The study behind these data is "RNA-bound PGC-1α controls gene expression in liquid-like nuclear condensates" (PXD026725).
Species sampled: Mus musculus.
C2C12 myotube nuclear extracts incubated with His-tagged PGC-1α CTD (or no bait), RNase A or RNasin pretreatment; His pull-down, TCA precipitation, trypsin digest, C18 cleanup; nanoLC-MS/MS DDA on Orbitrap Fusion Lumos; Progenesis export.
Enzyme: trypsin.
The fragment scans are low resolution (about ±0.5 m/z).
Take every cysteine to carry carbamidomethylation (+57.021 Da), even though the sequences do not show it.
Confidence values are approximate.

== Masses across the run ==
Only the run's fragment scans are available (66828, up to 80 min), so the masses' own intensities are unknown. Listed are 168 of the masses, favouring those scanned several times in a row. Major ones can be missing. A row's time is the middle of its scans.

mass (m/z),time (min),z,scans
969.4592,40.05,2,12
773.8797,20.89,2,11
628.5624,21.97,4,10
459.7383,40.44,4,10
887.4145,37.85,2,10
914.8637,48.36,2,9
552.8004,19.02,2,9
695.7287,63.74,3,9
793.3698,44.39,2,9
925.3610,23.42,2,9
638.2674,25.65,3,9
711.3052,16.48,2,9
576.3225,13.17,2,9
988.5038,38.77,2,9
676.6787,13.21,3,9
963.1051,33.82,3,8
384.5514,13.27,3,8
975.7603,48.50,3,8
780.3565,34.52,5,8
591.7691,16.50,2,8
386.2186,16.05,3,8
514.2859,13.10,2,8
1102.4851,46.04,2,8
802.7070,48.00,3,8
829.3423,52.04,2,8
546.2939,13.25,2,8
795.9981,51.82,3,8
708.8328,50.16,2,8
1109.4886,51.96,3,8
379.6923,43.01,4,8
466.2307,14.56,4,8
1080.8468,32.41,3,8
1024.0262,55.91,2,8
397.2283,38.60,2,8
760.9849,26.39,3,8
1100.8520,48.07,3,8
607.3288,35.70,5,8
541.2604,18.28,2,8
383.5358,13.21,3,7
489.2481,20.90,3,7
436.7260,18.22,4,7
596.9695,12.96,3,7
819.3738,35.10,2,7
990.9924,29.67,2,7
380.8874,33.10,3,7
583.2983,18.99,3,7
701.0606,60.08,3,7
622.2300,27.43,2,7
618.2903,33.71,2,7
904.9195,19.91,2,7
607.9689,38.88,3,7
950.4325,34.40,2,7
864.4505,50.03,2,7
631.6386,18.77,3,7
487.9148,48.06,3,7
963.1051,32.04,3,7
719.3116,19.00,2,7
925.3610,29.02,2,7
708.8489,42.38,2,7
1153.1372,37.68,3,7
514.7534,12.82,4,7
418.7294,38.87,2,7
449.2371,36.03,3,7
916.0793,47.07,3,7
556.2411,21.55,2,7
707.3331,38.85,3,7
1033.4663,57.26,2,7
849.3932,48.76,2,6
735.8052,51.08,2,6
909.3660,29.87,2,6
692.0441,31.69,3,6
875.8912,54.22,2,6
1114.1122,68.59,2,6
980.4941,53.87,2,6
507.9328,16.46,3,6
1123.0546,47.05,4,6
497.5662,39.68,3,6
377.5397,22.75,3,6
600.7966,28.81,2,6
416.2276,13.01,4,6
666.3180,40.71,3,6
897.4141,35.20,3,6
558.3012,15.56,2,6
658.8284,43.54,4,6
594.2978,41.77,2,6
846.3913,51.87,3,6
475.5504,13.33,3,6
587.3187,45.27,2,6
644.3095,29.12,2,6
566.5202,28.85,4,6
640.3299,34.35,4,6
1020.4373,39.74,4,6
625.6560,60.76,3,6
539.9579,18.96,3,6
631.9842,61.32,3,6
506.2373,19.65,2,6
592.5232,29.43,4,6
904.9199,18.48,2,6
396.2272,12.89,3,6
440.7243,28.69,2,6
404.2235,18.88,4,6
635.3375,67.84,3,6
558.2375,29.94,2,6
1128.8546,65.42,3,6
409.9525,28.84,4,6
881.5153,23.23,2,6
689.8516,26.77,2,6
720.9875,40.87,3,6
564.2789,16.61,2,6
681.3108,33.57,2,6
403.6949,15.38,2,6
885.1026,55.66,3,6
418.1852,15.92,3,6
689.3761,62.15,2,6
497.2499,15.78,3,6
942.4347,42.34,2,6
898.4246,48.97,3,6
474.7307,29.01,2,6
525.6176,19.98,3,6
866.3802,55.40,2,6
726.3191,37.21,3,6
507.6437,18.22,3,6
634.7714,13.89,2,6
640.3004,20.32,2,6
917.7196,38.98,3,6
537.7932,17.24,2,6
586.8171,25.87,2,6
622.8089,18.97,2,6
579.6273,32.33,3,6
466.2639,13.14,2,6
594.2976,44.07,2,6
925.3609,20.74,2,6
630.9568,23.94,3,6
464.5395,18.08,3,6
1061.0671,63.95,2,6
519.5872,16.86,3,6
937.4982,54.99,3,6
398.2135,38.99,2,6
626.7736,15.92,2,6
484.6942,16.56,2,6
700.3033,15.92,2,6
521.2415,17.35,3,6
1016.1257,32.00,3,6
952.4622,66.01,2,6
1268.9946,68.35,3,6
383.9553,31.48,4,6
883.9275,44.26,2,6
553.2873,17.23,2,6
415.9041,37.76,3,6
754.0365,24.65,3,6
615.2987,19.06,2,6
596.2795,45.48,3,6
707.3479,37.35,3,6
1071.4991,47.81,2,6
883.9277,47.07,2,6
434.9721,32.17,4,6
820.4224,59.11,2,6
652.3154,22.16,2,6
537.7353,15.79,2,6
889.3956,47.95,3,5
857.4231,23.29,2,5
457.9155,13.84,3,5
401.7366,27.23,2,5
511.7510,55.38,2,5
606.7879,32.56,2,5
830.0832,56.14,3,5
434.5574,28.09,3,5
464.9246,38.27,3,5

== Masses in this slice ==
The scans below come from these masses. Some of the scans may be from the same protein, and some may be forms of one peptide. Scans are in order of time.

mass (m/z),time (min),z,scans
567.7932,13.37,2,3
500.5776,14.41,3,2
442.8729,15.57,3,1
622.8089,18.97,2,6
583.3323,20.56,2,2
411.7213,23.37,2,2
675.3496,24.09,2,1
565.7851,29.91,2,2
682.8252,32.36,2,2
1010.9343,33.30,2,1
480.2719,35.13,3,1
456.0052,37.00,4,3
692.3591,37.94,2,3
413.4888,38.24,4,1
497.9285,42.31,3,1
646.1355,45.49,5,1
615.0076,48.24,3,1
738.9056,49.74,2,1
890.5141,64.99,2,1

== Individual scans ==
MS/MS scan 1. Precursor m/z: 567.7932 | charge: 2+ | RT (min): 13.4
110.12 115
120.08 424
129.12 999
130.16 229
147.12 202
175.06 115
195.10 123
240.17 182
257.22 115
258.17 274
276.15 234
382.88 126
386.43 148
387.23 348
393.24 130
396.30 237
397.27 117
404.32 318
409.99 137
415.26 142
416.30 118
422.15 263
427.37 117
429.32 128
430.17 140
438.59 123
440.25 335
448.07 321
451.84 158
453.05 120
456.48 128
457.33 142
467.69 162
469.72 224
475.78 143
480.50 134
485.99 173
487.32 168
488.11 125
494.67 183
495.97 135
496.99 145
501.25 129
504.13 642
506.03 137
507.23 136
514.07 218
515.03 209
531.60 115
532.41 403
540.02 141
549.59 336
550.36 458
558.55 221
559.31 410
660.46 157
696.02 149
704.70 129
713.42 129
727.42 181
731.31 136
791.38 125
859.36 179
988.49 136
Rank 1: AGKFKDDPEK, highly likely, 90% or AGKFKDPDEK, less likely, 10%
From: E3 ubiquitin-protein ligase Praja-1 (Pja1, O55176)
Peak annotations for the leading candidate: 147.12 = y1 | 276.15 = y2 | 731.31 = y6 | 504.13 = y8 2+ | 129.12 = b2 | 257.22 = b3 | 404.32 = b4 | 859.36 = b8 | 988.49 = b9 | 258.17 = y2-H2O | 240.17 = b3-NH3 | 387.23 = b4-NH3 | 532.41 = b5 or y9 2+ | 120.08 = immonium F

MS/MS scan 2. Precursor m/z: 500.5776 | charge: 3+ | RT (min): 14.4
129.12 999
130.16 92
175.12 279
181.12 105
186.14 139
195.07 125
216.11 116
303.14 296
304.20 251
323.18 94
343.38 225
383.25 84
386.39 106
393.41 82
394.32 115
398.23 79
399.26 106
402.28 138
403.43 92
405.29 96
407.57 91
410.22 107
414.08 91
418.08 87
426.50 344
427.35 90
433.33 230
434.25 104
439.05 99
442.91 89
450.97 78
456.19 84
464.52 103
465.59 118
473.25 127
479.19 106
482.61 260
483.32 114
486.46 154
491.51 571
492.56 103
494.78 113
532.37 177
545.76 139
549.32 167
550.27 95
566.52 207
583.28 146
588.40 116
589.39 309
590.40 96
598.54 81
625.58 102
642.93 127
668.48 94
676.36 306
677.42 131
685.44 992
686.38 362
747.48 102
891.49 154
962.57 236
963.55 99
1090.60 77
Rank 1: SQGHKAGSASGVEER, almost certain, 98%
From: ADP-ribosylation factor-like protein 6-interacting protein 4 (Arl6ip4, Q9JM93)
Peak annotations: 175.12 = y1 | 304.20 = y2 | 433.33 = y3 | 532.37 = y4 | 589.39 = y5 | 676.36 = y6 | 747.48 = y7 | 418.08 = y8 2+ | 891.49 = y9 | 962.57 = y10 | 1090.60 = y11 | 545.76 = y11 2+ | 642.93 = y13 2+ | 216.11 = b2 | 410.22 = b4 | 494.78 = p-H2O 3+ | 590.40 = y5 iso1 | 677.42 = y6 iso1 | 963.55 = y10 iso1

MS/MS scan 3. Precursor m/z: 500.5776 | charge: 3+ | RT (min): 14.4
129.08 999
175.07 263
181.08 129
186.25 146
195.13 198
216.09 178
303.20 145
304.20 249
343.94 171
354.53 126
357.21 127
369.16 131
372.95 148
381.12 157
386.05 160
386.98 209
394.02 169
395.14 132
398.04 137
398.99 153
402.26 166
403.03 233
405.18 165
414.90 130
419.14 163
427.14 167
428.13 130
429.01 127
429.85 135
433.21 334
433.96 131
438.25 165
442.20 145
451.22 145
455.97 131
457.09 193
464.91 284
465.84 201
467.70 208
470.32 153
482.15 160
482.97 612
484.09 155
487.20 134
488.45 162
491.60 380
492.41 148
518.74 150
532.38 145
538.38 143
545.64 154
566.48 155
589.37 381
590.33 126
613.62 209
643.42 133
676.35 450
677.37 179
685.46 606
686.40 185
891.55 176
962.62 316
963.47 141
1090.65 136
Same precursor as scan 2 and at about the same time. The peaks in common include that scan's y2, y3, y4, y5, y6, y9, y10 and y11.
Rank 1: SQGHKAGSASGVEER, almost certain, 99%
From: ADP-ribosylation factor-like protein 6-interacting protein 4 (Arl6ip4, Q9JM93)
Peak annotations: 175.07 = y1 | 304.20 = y2 | 433.21 = y3 | 532.38 = y4 | 589.37 = y5 | 676.35 = y6 | 891.55 = y9 | 962.62 = y10 | 1090.65 = y11 | 216.09 = b2 | 538.38 = b5 | 590.33 = y5 iso1 | 677.37 = y6 iso1 | 963.47 = y10 iso1

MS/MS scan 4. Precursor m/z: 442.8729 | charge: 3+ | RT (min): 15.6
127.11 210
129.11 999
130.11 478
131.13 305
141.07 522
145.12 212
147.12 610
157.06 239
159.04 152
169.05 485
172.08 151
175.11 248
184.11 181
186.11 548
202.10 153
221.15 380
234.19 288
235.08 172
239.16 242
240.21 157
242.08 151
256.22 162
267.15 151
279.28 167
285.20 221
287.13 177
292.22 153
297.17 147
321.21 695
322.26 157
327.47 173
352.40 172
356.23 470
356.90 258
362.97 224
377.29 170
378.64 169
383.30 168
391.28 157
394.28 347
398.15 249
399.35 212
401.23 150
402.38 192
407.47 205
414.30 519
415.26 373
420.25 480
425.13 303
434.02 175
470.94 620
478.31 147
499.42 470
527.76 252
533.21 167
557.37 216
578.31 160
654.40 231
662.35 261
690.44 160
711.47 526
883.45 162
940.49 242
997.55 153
Rank 1: ANSGGGGDGPHVSSK, almost certain, 99%
From: RNA-binding protein 33 (Rbm33, Q9CXK9)
Peak annotations: 147.12 = y1 | 234.19 = y2 | 321.21 = y3 | 420.25 = y4 | 557.37 = y5 | 279.28 = y5 2+ | 654.40 = y6 | 711.47 = y7 | 356.23 = y7 2+ | 883.45 = y9 | 940.49 = y10 | 470.94 = y10 2+ | 997.55 = y11 | 499.42 = y11 2+ | 527.76 = y12 2+ | 186.11 = b2 | 129.11 = y1-H2O | 169.05 = b2-NH3 | 242.08 = b7-H2O 2+

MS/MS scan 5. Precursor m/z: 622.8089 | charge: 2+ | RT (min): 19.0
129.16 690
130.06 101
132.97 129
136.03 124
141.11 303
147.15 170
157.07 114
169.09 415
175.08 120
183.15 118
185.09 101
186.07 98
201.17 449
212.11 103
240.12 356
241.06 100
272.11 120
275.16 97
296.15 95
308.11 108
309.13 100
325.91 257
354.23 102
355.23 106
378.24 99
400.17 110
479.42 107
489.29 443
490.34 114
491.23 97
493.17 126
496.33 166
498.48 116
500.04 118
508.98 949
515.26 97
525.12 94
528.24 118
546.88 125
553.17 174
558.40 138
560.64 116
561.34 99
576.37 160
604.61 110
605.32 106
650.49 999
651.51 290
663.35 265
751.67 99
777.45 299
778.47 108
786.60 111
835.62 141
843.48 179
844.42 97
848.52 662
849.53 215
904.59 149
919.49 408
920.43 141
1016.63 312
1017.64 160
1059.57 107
Rank 1: EVPAANSSPSSAK, almost certain, 99%
From: Microtubule-associated serine/threonine-protein kinase 4 (Mast4, Q811L6)
Peak annotations: 147.15 = y1 | 489.29 = y5 | 576.37 = y6 | 663.35 = y7 | 777.45 = y8 | 848.52 = y9 | 919.49 = y10 | 1016.63 = y11 | 508.98 = y11 2+ | 129.16 = y1-H2O | 308.11 = b3-H2O | 201.17 = a2 | 558.40 = y12 2+ or y6-H2O | 490.34 = y5 iso1 | 778.47 = y8 iso1 | 849.53 = y9 iso1 | 920.43 = y10 iso1 | 1017.64 = y11 iso1

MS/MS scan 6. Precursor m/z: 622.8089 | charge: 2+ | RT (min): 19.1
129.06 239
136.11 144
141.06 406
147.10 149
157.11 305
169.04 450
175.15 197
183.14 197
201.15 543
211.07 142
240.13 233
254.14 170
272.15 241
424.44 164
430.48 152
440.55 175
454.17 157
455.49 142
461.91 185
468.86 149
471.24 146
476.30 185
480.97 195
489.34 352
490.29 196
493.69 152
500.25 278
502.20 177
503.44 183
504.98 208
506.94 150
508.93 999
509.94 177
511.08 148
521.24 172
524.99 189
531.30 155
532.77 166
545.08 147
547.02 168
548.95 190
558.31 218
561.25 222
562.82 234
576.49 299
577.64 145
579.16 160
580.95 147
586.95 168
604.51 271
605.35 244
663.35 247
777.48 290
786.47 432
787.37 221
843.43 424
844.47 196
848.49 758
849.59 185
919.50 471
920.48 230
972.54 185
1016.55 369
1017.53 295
The same precursor as scan 5 and at about the same time. Recurring here: that scan's y5, y6, y7, y8, y9, y10, y11 and y11 2+.
Rank 1: EVPAANSSPSSAK, almost certain, 99%
From: Microtubule-associated serine/threonine-protein kinase 4 (Mast4, Q811L6)
Peak annotations: 147.10 = y1 | 489.34 = y5 | 576.49 = y6 | 663.35 = y7 | 777.48 = y8 | 848.49 = y9 | 919.50 = y10 | 1016.55 = y11 | 508.93 = y11 2+ | 201.15 = a2 | 558.31 = y6-H2O or y12 2+ | 577.64 = y6 iso1 | 849.59 = y9 iso1 | 920.48 = y10 iso1 | 1017.53 = y11 iso1

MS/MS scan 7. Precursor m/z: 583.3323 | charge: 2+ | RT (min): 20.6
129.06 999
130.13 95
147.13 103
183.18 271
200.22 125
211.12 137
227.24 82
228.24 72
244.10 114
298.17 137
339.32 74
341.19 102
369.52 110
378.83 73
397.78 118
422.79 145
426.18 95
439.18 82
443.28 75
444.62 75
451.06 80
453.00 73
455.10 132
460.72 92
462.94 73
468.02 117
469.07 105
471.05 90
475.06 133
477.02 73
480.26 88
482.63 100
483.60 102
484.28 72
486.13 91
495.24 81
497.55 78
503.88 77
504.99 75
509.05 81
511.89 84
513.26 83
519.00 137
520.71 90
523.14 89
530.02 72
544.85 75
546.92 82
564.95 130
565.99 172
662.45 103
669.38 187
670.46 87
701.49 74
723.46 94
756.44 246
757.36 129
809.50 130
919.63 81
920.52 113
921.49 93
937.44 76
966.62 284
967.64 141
Rank 1: AKPLSPEAQPK, highly likely, 95%
From: RNA-binding protein 33 (Rbm33, Q9CXK9)
Peak annotations: 147.13 = y1 | 244.10 = y2 | 443.28 = y4 | 669.38 = y6 | 756.44 = y7 | 378.83 = y7 2+ | 966.62 = y9 | 200.22 = b2 | 723.46 = b7 | 129.06 = y1-H2O | 183.18 = b2-NH3 | 480.26 = b5-NH3 | 670.46 = y6 iso1 | 757.36 = y7 iso1 | 967.64 = y9 iso1

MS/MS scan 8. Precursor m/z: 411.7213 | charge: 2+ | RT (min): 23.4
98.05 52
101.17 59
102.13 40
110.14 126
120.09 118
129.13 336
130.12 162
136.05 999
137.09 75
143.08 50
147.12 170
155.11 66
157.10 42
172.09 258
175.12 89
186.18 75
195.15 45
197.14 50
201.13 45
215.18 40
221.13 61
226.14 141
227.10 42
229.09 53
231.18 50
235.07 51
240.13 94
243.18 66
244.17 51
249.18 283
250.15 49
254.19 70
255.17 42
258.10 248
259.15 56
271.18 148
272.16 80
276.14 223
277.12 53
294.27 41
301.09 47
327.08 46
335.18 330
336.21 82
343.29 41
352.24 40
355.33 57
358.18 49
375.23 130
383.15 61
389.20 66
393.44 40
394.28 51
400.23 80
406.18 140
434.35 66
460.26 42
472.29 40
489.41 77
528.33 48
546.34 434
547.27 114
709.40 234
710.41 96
Rank 1: QFSALEK, more likely than not, 65% or FSAQLEK, less likely, 30%
From: General transcription factor 3C polypeptide 1 (Gtf3c1, Q8K284), if the peptide is right
Peak annotations for the leading candidate: 147.12 = y1 | 389.20 = y3 | 460.26 = y4 | 129.13 = y1-H2O | 335.18 = a3 | 406.18 = a4 | 258.10 = b2-H2O or y2-H2O | 276.14 = b2 or y2 | 547.27 = y5 or b5 | 120.09 = immonium F

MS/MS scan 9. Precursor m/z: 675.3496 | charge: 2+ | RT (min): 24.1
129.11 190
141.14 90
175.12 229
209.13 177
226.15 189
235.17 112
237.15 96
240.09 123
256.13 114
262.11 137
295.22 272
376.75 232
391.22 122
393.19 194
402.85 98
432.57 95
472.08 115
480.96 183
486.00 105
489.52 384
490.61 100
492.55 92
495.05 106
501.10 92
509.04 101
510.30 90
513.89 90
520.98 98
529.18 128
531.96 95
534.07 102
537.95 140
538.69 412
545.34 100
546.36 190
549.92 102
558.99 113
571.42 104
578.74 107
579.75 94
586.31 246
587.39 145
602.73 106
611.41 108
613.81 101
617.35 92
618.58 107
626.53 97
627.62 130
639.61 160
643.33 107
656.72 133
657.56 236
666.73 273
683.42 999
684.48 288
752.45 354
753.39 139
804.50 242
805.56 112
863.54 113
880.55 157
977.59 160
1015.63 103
Rank 1: unassigned

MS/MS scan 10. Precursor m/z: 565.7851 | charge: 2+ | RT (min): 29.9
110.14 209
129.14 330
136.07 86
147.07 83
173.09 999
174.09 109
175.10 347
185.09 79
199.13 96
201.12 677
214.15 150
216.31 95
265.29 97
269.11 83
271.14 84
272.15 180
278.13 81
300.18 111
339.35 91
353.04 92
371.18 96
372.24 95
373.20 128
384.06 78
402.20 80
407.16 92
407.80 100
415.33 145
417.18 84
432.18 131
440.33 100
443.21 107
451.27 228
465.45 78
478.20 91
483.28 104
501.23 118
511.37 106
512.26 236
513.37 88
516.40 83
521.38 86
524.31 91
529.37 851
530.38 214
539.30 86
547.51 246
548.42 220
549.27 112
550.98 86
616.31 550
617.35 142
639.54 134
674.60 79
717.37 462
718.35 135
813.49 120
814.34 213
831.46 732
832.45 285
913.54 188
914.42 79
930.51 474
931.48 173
Rank 1: SIVNTSPPCR, almost certain, 99%
From: RNA-binding protein 33 (Rbm33, Q9CXK9)
Peak annotations: 175.10 = y1 | 432.18 = y3 | 529.37 = y4 | 616.31 = y5 | 717.37 = y6 | 831.46 = y7 | 930.51 = y8 | 201.12 = b2 | 300.18 = b3 | 511.37 = y4-H2O | 512.26 = y4-NH3 | 814.34 = y7-NH3 | 173.09 = a2 | 272.15 = a3 | 513.37 = y4-NH3 iso1 | 530.38 = y4 iso1 | 617.35 = y5 iso1 | 718.35 = y6 iso1 | 832.45 = y7 iso1 | 931.48 = y8 iso1

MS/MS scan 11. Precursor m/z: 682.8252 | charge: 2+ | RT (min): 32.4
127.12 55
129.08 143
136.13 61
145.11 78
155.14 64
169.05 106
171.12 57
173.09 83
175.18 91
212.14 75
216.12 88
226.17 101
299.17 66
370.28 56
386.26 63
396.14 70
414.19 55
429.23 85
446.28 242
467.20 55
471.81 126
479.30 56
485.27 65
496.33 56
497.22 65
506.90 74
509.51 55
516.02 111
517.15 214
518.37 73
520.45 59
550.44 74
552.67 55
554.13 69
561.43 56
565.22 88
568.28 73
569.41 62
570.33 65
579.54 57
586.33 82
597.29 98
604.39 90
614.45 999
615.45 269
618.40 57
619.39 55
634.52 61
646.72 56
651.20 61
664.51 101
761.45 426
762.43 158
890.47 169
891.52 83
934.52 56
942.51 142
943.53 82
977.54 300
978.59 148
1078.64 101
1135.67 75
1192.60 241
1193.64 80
Rank 1: ATGGTSEFPAPSSR, almost certain, 99%
From: Microtubule-associated serine/threonine-protein kinase 4 (Mast4, Q811L6)
Peak annotations: 175.18 = y1 | 446.28 = y4 | 614.45 = y6 | 761.45 = y7 | 890.47 = y8 | 977.54 = y9 | 1078.64 = y10 | 1135.67 = y11 | 568.28 = y11 2+ | 1192.60 = y12 | 173.09 = b2 | 604.39 = b7 | 429.23 = y4-NH3 | 155.14 = b2-H2O | 212.14 = b3-H2O | 370.28 = b5-H2O | 586.33 = b7-H2O | 145.11 = a2 | 615.45 = y6 iso1 | 762.43 = y7 iso1 | 891.52 = y8 iso1 | 978.59 = y9 iso1 | 1193.64 = y12 iso1

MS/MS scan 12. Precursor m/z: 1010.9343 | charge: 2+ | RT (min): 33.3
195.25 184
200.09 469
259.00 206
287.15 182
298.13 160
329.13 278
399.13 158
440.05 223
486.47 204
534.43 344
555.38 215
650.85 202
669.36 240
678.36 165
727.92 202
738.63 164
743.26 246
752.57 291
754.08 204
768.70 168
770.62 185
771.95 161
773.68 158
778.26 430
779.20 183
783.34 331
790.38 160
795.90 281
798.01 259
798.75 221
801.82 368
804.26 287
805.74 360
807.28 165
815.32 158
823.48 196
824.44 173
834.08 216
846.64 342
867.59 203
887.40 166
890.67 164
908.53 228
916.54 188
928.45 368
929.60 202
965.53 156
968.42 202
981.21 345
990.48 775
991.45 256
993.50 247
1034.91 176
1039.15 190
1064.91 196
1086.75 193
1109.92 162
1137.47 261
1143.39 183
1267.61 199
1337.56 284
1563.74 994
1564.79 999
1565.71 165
Rank 1: EEAKPEAEFPDEDEETR, almost certain, 99%
From: RNA-binding protein 33 (Rbm33, Q9CXK9)
Peak annotations: 534.43 = y4 | 778.26 = y6 | 990.48 = y8 | 1137.47 = y9 | 1337.56 = y11 | 669.36 = y11 2+ | 1563.74 = y13 | 846.64 = y14 2+ | 259.00 = b2 | 555.38 = b5 | 779.20 = y6 iso1 | 991.45 = y8 iso1 | 1564.79 = y13 iso1

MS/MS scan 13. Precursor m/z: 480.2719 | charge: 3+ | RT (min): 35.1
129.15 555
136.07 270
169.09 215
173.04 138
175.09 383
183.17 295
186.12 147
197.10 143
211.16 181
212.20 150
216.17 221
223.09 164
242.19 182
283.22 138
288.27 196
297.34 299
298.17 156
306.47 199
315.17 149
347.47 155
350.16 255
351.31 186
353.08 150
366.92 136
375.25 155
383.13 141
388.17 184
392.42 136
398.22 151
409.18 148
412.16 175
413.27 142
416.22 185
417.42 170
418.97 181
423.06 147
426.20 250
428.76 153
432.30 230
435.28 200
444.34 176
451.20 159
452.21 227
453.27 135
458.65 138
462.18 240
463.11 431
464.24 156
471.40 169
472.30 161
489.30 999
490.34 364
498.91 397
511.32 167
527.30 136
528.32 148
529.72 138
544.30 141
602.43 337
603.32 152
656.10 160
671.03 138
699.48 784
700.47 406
Rank 1: GKEPVTQPLGGSIR, almost certain, 99%
From: Microtubule-associated serine/threonine-protein kinase 4 (Mast4, Q811L6)
Peak annotations: 175.09 = y1 | 288.27 = y2 | 375.25 = y3 | 432.30 = y4 | 489.30 = y5 | 602.43 = y6 | 699.48 = y7 | 186.12 = b2 | 315.17 = b3 | 511.32 = b5 | 490.34 = y5 iso1 | 603.32 = y6 iso1 | 700.47 = y7 iso1

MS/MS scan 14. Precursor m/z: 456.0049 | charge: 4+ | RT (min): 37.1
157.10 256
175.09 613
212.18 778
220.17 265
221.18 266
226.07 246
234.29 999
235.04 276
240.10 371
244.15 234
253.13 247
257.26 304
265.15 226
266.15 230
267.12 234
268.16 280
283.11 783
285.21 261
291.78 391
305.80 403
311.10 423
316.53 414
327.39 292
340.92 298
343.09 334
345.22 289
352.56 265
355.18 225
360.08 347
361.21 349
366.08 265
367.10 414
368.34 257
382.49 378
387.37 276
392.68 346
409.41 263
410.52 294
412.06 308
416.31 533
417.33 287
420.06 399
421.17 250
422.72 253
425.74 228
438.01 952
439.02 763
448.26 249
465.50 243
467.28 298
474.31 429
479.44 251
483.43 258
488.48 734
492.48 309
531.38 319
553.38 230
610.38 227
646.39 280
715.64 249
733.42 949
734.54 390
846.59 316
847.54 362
Rank 1: no confident match

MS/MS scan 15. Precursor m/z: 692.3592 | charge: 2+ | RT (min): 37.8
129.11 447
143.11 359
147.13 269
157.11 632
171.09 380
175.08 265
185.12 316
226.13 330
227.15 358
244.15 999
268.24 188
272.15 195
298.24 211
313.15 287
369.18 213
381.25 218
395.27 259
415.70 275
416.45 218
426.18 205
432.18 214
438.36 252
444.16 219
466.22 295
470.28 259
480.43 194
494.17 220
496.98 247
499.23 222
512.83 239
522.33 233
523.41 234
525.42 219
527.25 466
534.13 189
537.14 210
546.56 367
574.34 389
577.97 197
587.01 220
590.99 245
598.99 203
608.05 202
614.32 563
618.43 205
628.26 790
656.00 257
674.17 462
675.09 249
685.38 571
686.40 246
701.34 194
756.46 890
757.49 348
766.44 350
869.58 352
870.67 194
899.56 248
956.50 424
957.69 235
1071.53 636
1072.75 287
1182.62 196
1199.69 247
Rank 1: ALQDSLAASGPEPK, almost certain, 99%
From: Microtubule-associated serine/threonine-protein kinase 4 (Mast4, Q811L6)
Peak annotations: 147.13 = y1 | 244.15 = y2 | 470.28 = y4 | 527.25 = y5 | 614.32 = y6 | 685.38 = y7 | 756.46 = y8 | 869.58 = y9 | 956.50 = y10 | 1071.53 = y11 | 1199.69 = y12 | 185.12 = b2 | 313.15 = b3 | 628.26 = b6 | 129.11 = y1-H2O | 226.13 = y2-H2O | 227.15 = y2-NH3 | 157.11 = a2 | 686.40 = y7 iso1 | 757.49 = y8 iso1 | 870.67 = y9 iso1 | 957.69 = y10 iso1

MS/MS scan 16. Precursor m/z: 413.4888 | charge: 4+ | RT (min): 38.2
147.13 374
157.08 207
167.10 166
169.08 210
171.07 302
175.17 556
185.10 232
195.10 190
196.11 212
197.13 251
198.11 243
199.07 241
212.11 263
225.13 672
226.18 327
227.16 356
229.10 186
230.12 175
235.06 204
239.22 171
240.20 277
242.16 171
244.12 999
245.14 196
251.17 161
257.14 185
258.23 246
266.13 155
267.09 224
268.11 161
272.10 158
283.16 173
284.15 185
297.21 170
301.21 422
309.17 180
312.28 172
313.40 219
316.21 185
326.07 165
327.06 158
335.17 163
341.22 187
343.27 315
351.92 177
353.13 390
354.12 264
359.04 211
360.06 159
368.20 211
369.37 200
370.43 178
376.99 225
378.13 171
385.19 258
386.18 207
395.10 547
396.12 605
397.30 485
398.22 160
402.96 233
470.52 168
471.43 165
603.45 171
Rank 1: SHQEKPNFVIKVPK, almost certain, 99%
From: Histidine--tRNA ligase, mitochondrial (Hars2, Q99KK9)
Peak annotations: 147.13 = y1 | 244.12 = y2 | 343.27 = y3 | 225.13 = b2 | 353.13 = b3 | 335.17 = b3-H2O | 197.13 = a2

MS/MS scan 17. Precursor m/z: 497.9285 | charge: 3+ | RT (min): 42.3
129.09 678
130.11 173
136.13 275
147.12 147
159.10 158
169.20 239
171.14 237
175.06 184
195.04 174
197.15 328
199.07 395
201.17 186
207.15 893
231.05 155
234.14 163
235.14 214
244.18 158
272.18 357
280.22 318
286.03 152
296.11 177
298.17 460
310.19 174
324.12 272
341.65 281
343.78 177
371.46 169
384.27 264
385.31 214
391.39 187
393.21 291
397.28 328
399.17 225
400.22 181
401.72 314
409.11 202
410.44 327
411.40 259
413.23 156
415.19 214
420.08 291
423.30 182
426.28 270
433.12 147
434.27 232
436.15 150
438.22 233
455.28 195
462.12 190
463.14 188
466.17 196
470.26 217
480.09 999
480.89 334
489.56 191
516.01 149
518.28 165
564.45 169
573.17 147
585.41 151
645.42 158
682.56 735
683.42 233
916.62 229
Rank 1: SFINNPHPALEPR, almost certain, 99%
From: Mastermind like transcriptional coactivator 2 (Maml2, F6U238)
Peak annotations: 175.06 = y1 | 272.18 = y2 | 585.41 = y5 | 682.56 = y6 | 341.65 = y6 2+ | 410.44 = y7 2+ | 916.62 = y8 | 516.01 = y9 2+ | 573.17 = y10 2+ | 235.14 = b2 | 462.12 = b4 | 207.15 = a2 | 683.42 = y6 iso1

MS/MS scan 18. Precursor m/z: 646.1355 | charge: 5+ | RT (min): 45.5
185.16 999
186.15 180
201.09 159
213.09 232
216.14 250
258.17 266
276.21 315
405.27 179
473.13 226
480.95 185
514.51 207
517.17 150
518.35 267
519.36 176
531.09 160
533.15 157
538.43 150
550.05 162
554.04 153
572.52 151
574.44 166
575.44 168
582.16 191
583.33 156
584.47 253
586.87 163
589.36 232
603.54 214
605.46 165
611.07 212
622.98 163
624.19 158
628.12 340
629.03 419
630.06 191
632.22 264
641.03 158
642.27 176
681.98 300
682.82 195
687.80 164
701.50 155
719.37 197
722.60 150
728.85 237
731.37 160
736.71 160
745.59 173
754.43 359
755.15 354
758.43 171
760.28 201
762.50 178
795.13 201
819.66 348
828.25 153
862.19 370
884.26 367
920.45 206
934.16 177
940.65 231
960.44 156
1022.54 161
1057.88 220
Rank 1: no confident match

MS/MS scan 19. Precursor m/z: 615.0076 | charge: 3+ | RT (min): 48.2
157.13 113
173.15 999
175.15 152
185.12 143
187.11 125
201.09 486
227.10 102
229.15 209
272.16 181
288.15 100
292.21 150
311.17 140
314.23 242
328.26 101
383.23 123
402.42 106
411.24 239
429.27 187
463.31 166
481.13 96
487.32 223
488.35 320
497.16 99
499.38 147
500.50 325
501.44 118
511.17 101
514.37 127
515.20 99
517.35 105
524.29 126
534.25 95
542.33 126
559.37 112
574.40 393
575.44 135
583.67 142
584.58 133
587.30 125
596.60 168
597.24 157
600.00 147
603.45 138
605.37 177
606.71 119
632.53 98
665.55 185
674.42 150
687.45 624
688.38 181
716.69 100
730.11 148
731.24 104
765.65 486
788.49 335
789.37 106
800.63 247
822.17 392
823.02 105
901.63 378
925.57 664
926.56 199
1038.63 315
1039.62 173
Rank 1: SILAEYKIHNADVTLR, almost certain, 99%
From: Developmentally-regulated GTP-binding protein 1 (Drg1, P32233)
Peak annotations: 175.15 = y1 | 288.15 = y2 | 488.35 = y4 | 603.45 = y5 | 674.42 = y6 | 788.49 = y7 | 925.57 = y8 | 463.31 = y8 2+ | 1038.63 = y9 | 665.55 = y11 2+ | 730.11 = y12 2+ | 765.65 = y13 2+ | 822.17 = y14 2+ | 201.09 = b2 | 314.23 = b3 | 514.37 = b5 | 157.13 = y1-H2O | 173.15 = a2 | 789.37 = y7 iso1 | 926.56 = y8 iso1 | 1039.62 = y9 iso1

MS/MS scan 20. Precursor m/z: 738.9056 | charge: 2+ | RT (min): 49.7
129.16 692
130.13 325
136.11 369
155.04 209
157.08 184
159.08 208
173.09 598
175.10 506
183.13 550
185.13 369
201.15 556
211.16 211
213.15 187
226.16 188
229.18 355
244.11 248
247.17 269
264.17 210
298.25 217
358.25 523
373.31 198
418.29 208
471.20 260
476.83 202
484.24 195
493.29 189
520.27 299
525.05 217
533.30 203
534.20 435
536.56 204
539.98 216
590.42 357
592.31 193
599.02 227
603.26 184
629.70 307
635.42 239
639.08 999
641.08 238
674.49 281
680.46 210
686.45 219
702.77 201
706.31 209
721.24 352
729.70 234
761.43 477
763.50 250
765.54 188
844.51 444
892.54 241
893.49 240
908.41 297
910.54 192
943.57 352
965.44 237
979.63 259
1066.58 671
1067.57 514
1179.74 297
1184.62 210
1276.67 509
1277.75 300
Rank 1: SLPLSSEKDFVVR, almost certain, 99%
From: Microtubule-associated serine/threonine-protein kinase 4 (Mast4, Q811L6)
Peak annotations: 175.10 = y1 | 373.31 = y3 | 520.27 = y4 | 635.42 = y5 | 763.50 = y6 | 892.54 = y7 | 979.63 = y8 | 1066.58 = y9 | 534.20 = y9 2+ | 1179.74 = y10 | 590.42 = y10 2+ | 1276.67 = y11 | 639.08 = y11 2+ | 201.15 = b2 | 298.25 = b3 | 157.08 = y1-H2O | 183.13 = b2-H2O | 173.09 = a2 | 1067.57 = y9 iso1 | 1277.75 = y11 iso1

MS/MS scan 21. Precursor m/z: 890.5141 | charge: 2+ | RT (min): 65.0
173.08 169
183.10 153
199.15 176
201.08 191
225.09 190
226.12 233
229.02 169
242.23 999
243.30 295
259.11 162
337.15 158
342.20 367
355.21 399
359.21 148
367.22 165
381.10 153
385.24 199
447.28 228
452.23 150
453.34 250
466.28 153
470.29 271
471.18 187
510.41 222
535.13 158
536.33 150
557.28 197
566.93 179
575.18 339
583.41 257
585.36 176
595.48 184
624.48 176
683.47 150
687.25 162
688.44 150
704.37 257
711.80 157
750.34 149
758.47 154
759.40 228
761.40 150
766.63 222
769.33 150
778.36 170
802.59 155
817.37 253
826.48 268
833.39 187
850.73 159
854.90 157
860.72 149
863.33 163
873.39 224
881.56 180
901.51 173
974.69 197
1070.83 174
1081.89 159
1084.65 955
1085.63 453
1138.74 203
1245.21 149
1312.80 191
Rank 1: IQLLDLPGIIEGAKDGK, almost certain, 99%
From: Developmentally-regulated GTP-binding protein 1 (Drg1, P32233)
Peak annotations: 447.28 = y4 | 575.18 = y6 | 704.37 = y7 | 817.37 = y8 | 1084.65 = y11 | 1312.80 = y13 | 242.23 = b2 | 355.21 = b3 | 583.41 = b5 | 557.28 = y6-H2O | 225.09 = b2-NH3 | 337.15 = b3-H2O | 881.56 = p-H2O 2+ | 1085.63 = y11 iso1

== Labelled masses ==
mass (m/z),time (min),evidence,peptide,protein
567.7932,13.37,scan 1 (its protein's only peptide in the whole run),AGKFKDDPEK,Pja1 (rests on one peptide)
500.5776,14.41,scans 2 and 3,SQGHKAGSASGVEER,Arl6ip4
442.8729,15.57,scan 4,ANSGGGGDGPHVSSK,Rbm33
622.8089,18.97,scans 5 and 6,EVPAANSSPSSAK,Mast4
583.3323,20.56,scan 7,AKPLSPEAQPK,Rbm33
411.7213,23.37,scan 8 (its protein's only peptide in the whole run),QFSALEK (uncertain),"Gtf3c1, if the peptide is right (rests on one peptide)"
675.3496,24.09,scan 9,unknown,-
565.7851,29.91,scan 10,SIVNTSPPCR,Rbm33
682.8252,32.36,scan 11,ATGGTSEFPAPSSR,Mast4
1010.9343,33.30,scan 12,EEAKPEAEFPDEDEETR,Rbm33
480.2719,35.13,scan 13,GKEPVTQPLGGSIR,Mast4
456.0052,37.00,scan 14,unknown,-
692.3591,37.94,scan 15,ALQDSLAASGPEPK,Mast4
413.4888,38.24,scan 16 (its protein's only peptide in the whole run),SHQEKPNFVIKVPK,Hars2 (rests on one peptide)
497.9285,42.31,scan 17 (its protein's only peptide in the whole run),SFINNPHPALEPR,Maml2 (rests on one peptide)
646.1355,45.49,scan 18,unknown,-
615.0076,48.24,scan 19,SILAEYKIHNADVTLR,Drg1
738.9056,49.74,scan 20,SLPLSSEKDFVVR,Mast4
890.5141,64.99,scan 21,IQLLDLPGIIEGAKDGK,Drg1

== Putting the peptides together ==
- Scans 4, 7, 10 and 12: 4 peptides of RNA-binding protein 33 (Rbm33, Q9CXK9). These scans cover residues 787-796, 812-839 and 1030-1044 of its 1231 residues.
- Scans 5, 6, 11, 13, 15 and 20: 5 peptides of Microtubule-associated serine/threonine-protein kinase 4 (Mast4, Q811L6). These scans cover residues 1879-1892, 2229-2242, 2471-2497 and 2589-2601 of its 2618 residues.
- Scans 19 and 21: 2 peptides of Developmentally-regulated GTP-binding protein 1 (Drg1, P32233). These scans cover residues 113-129 and 207-222 of its 367 residues.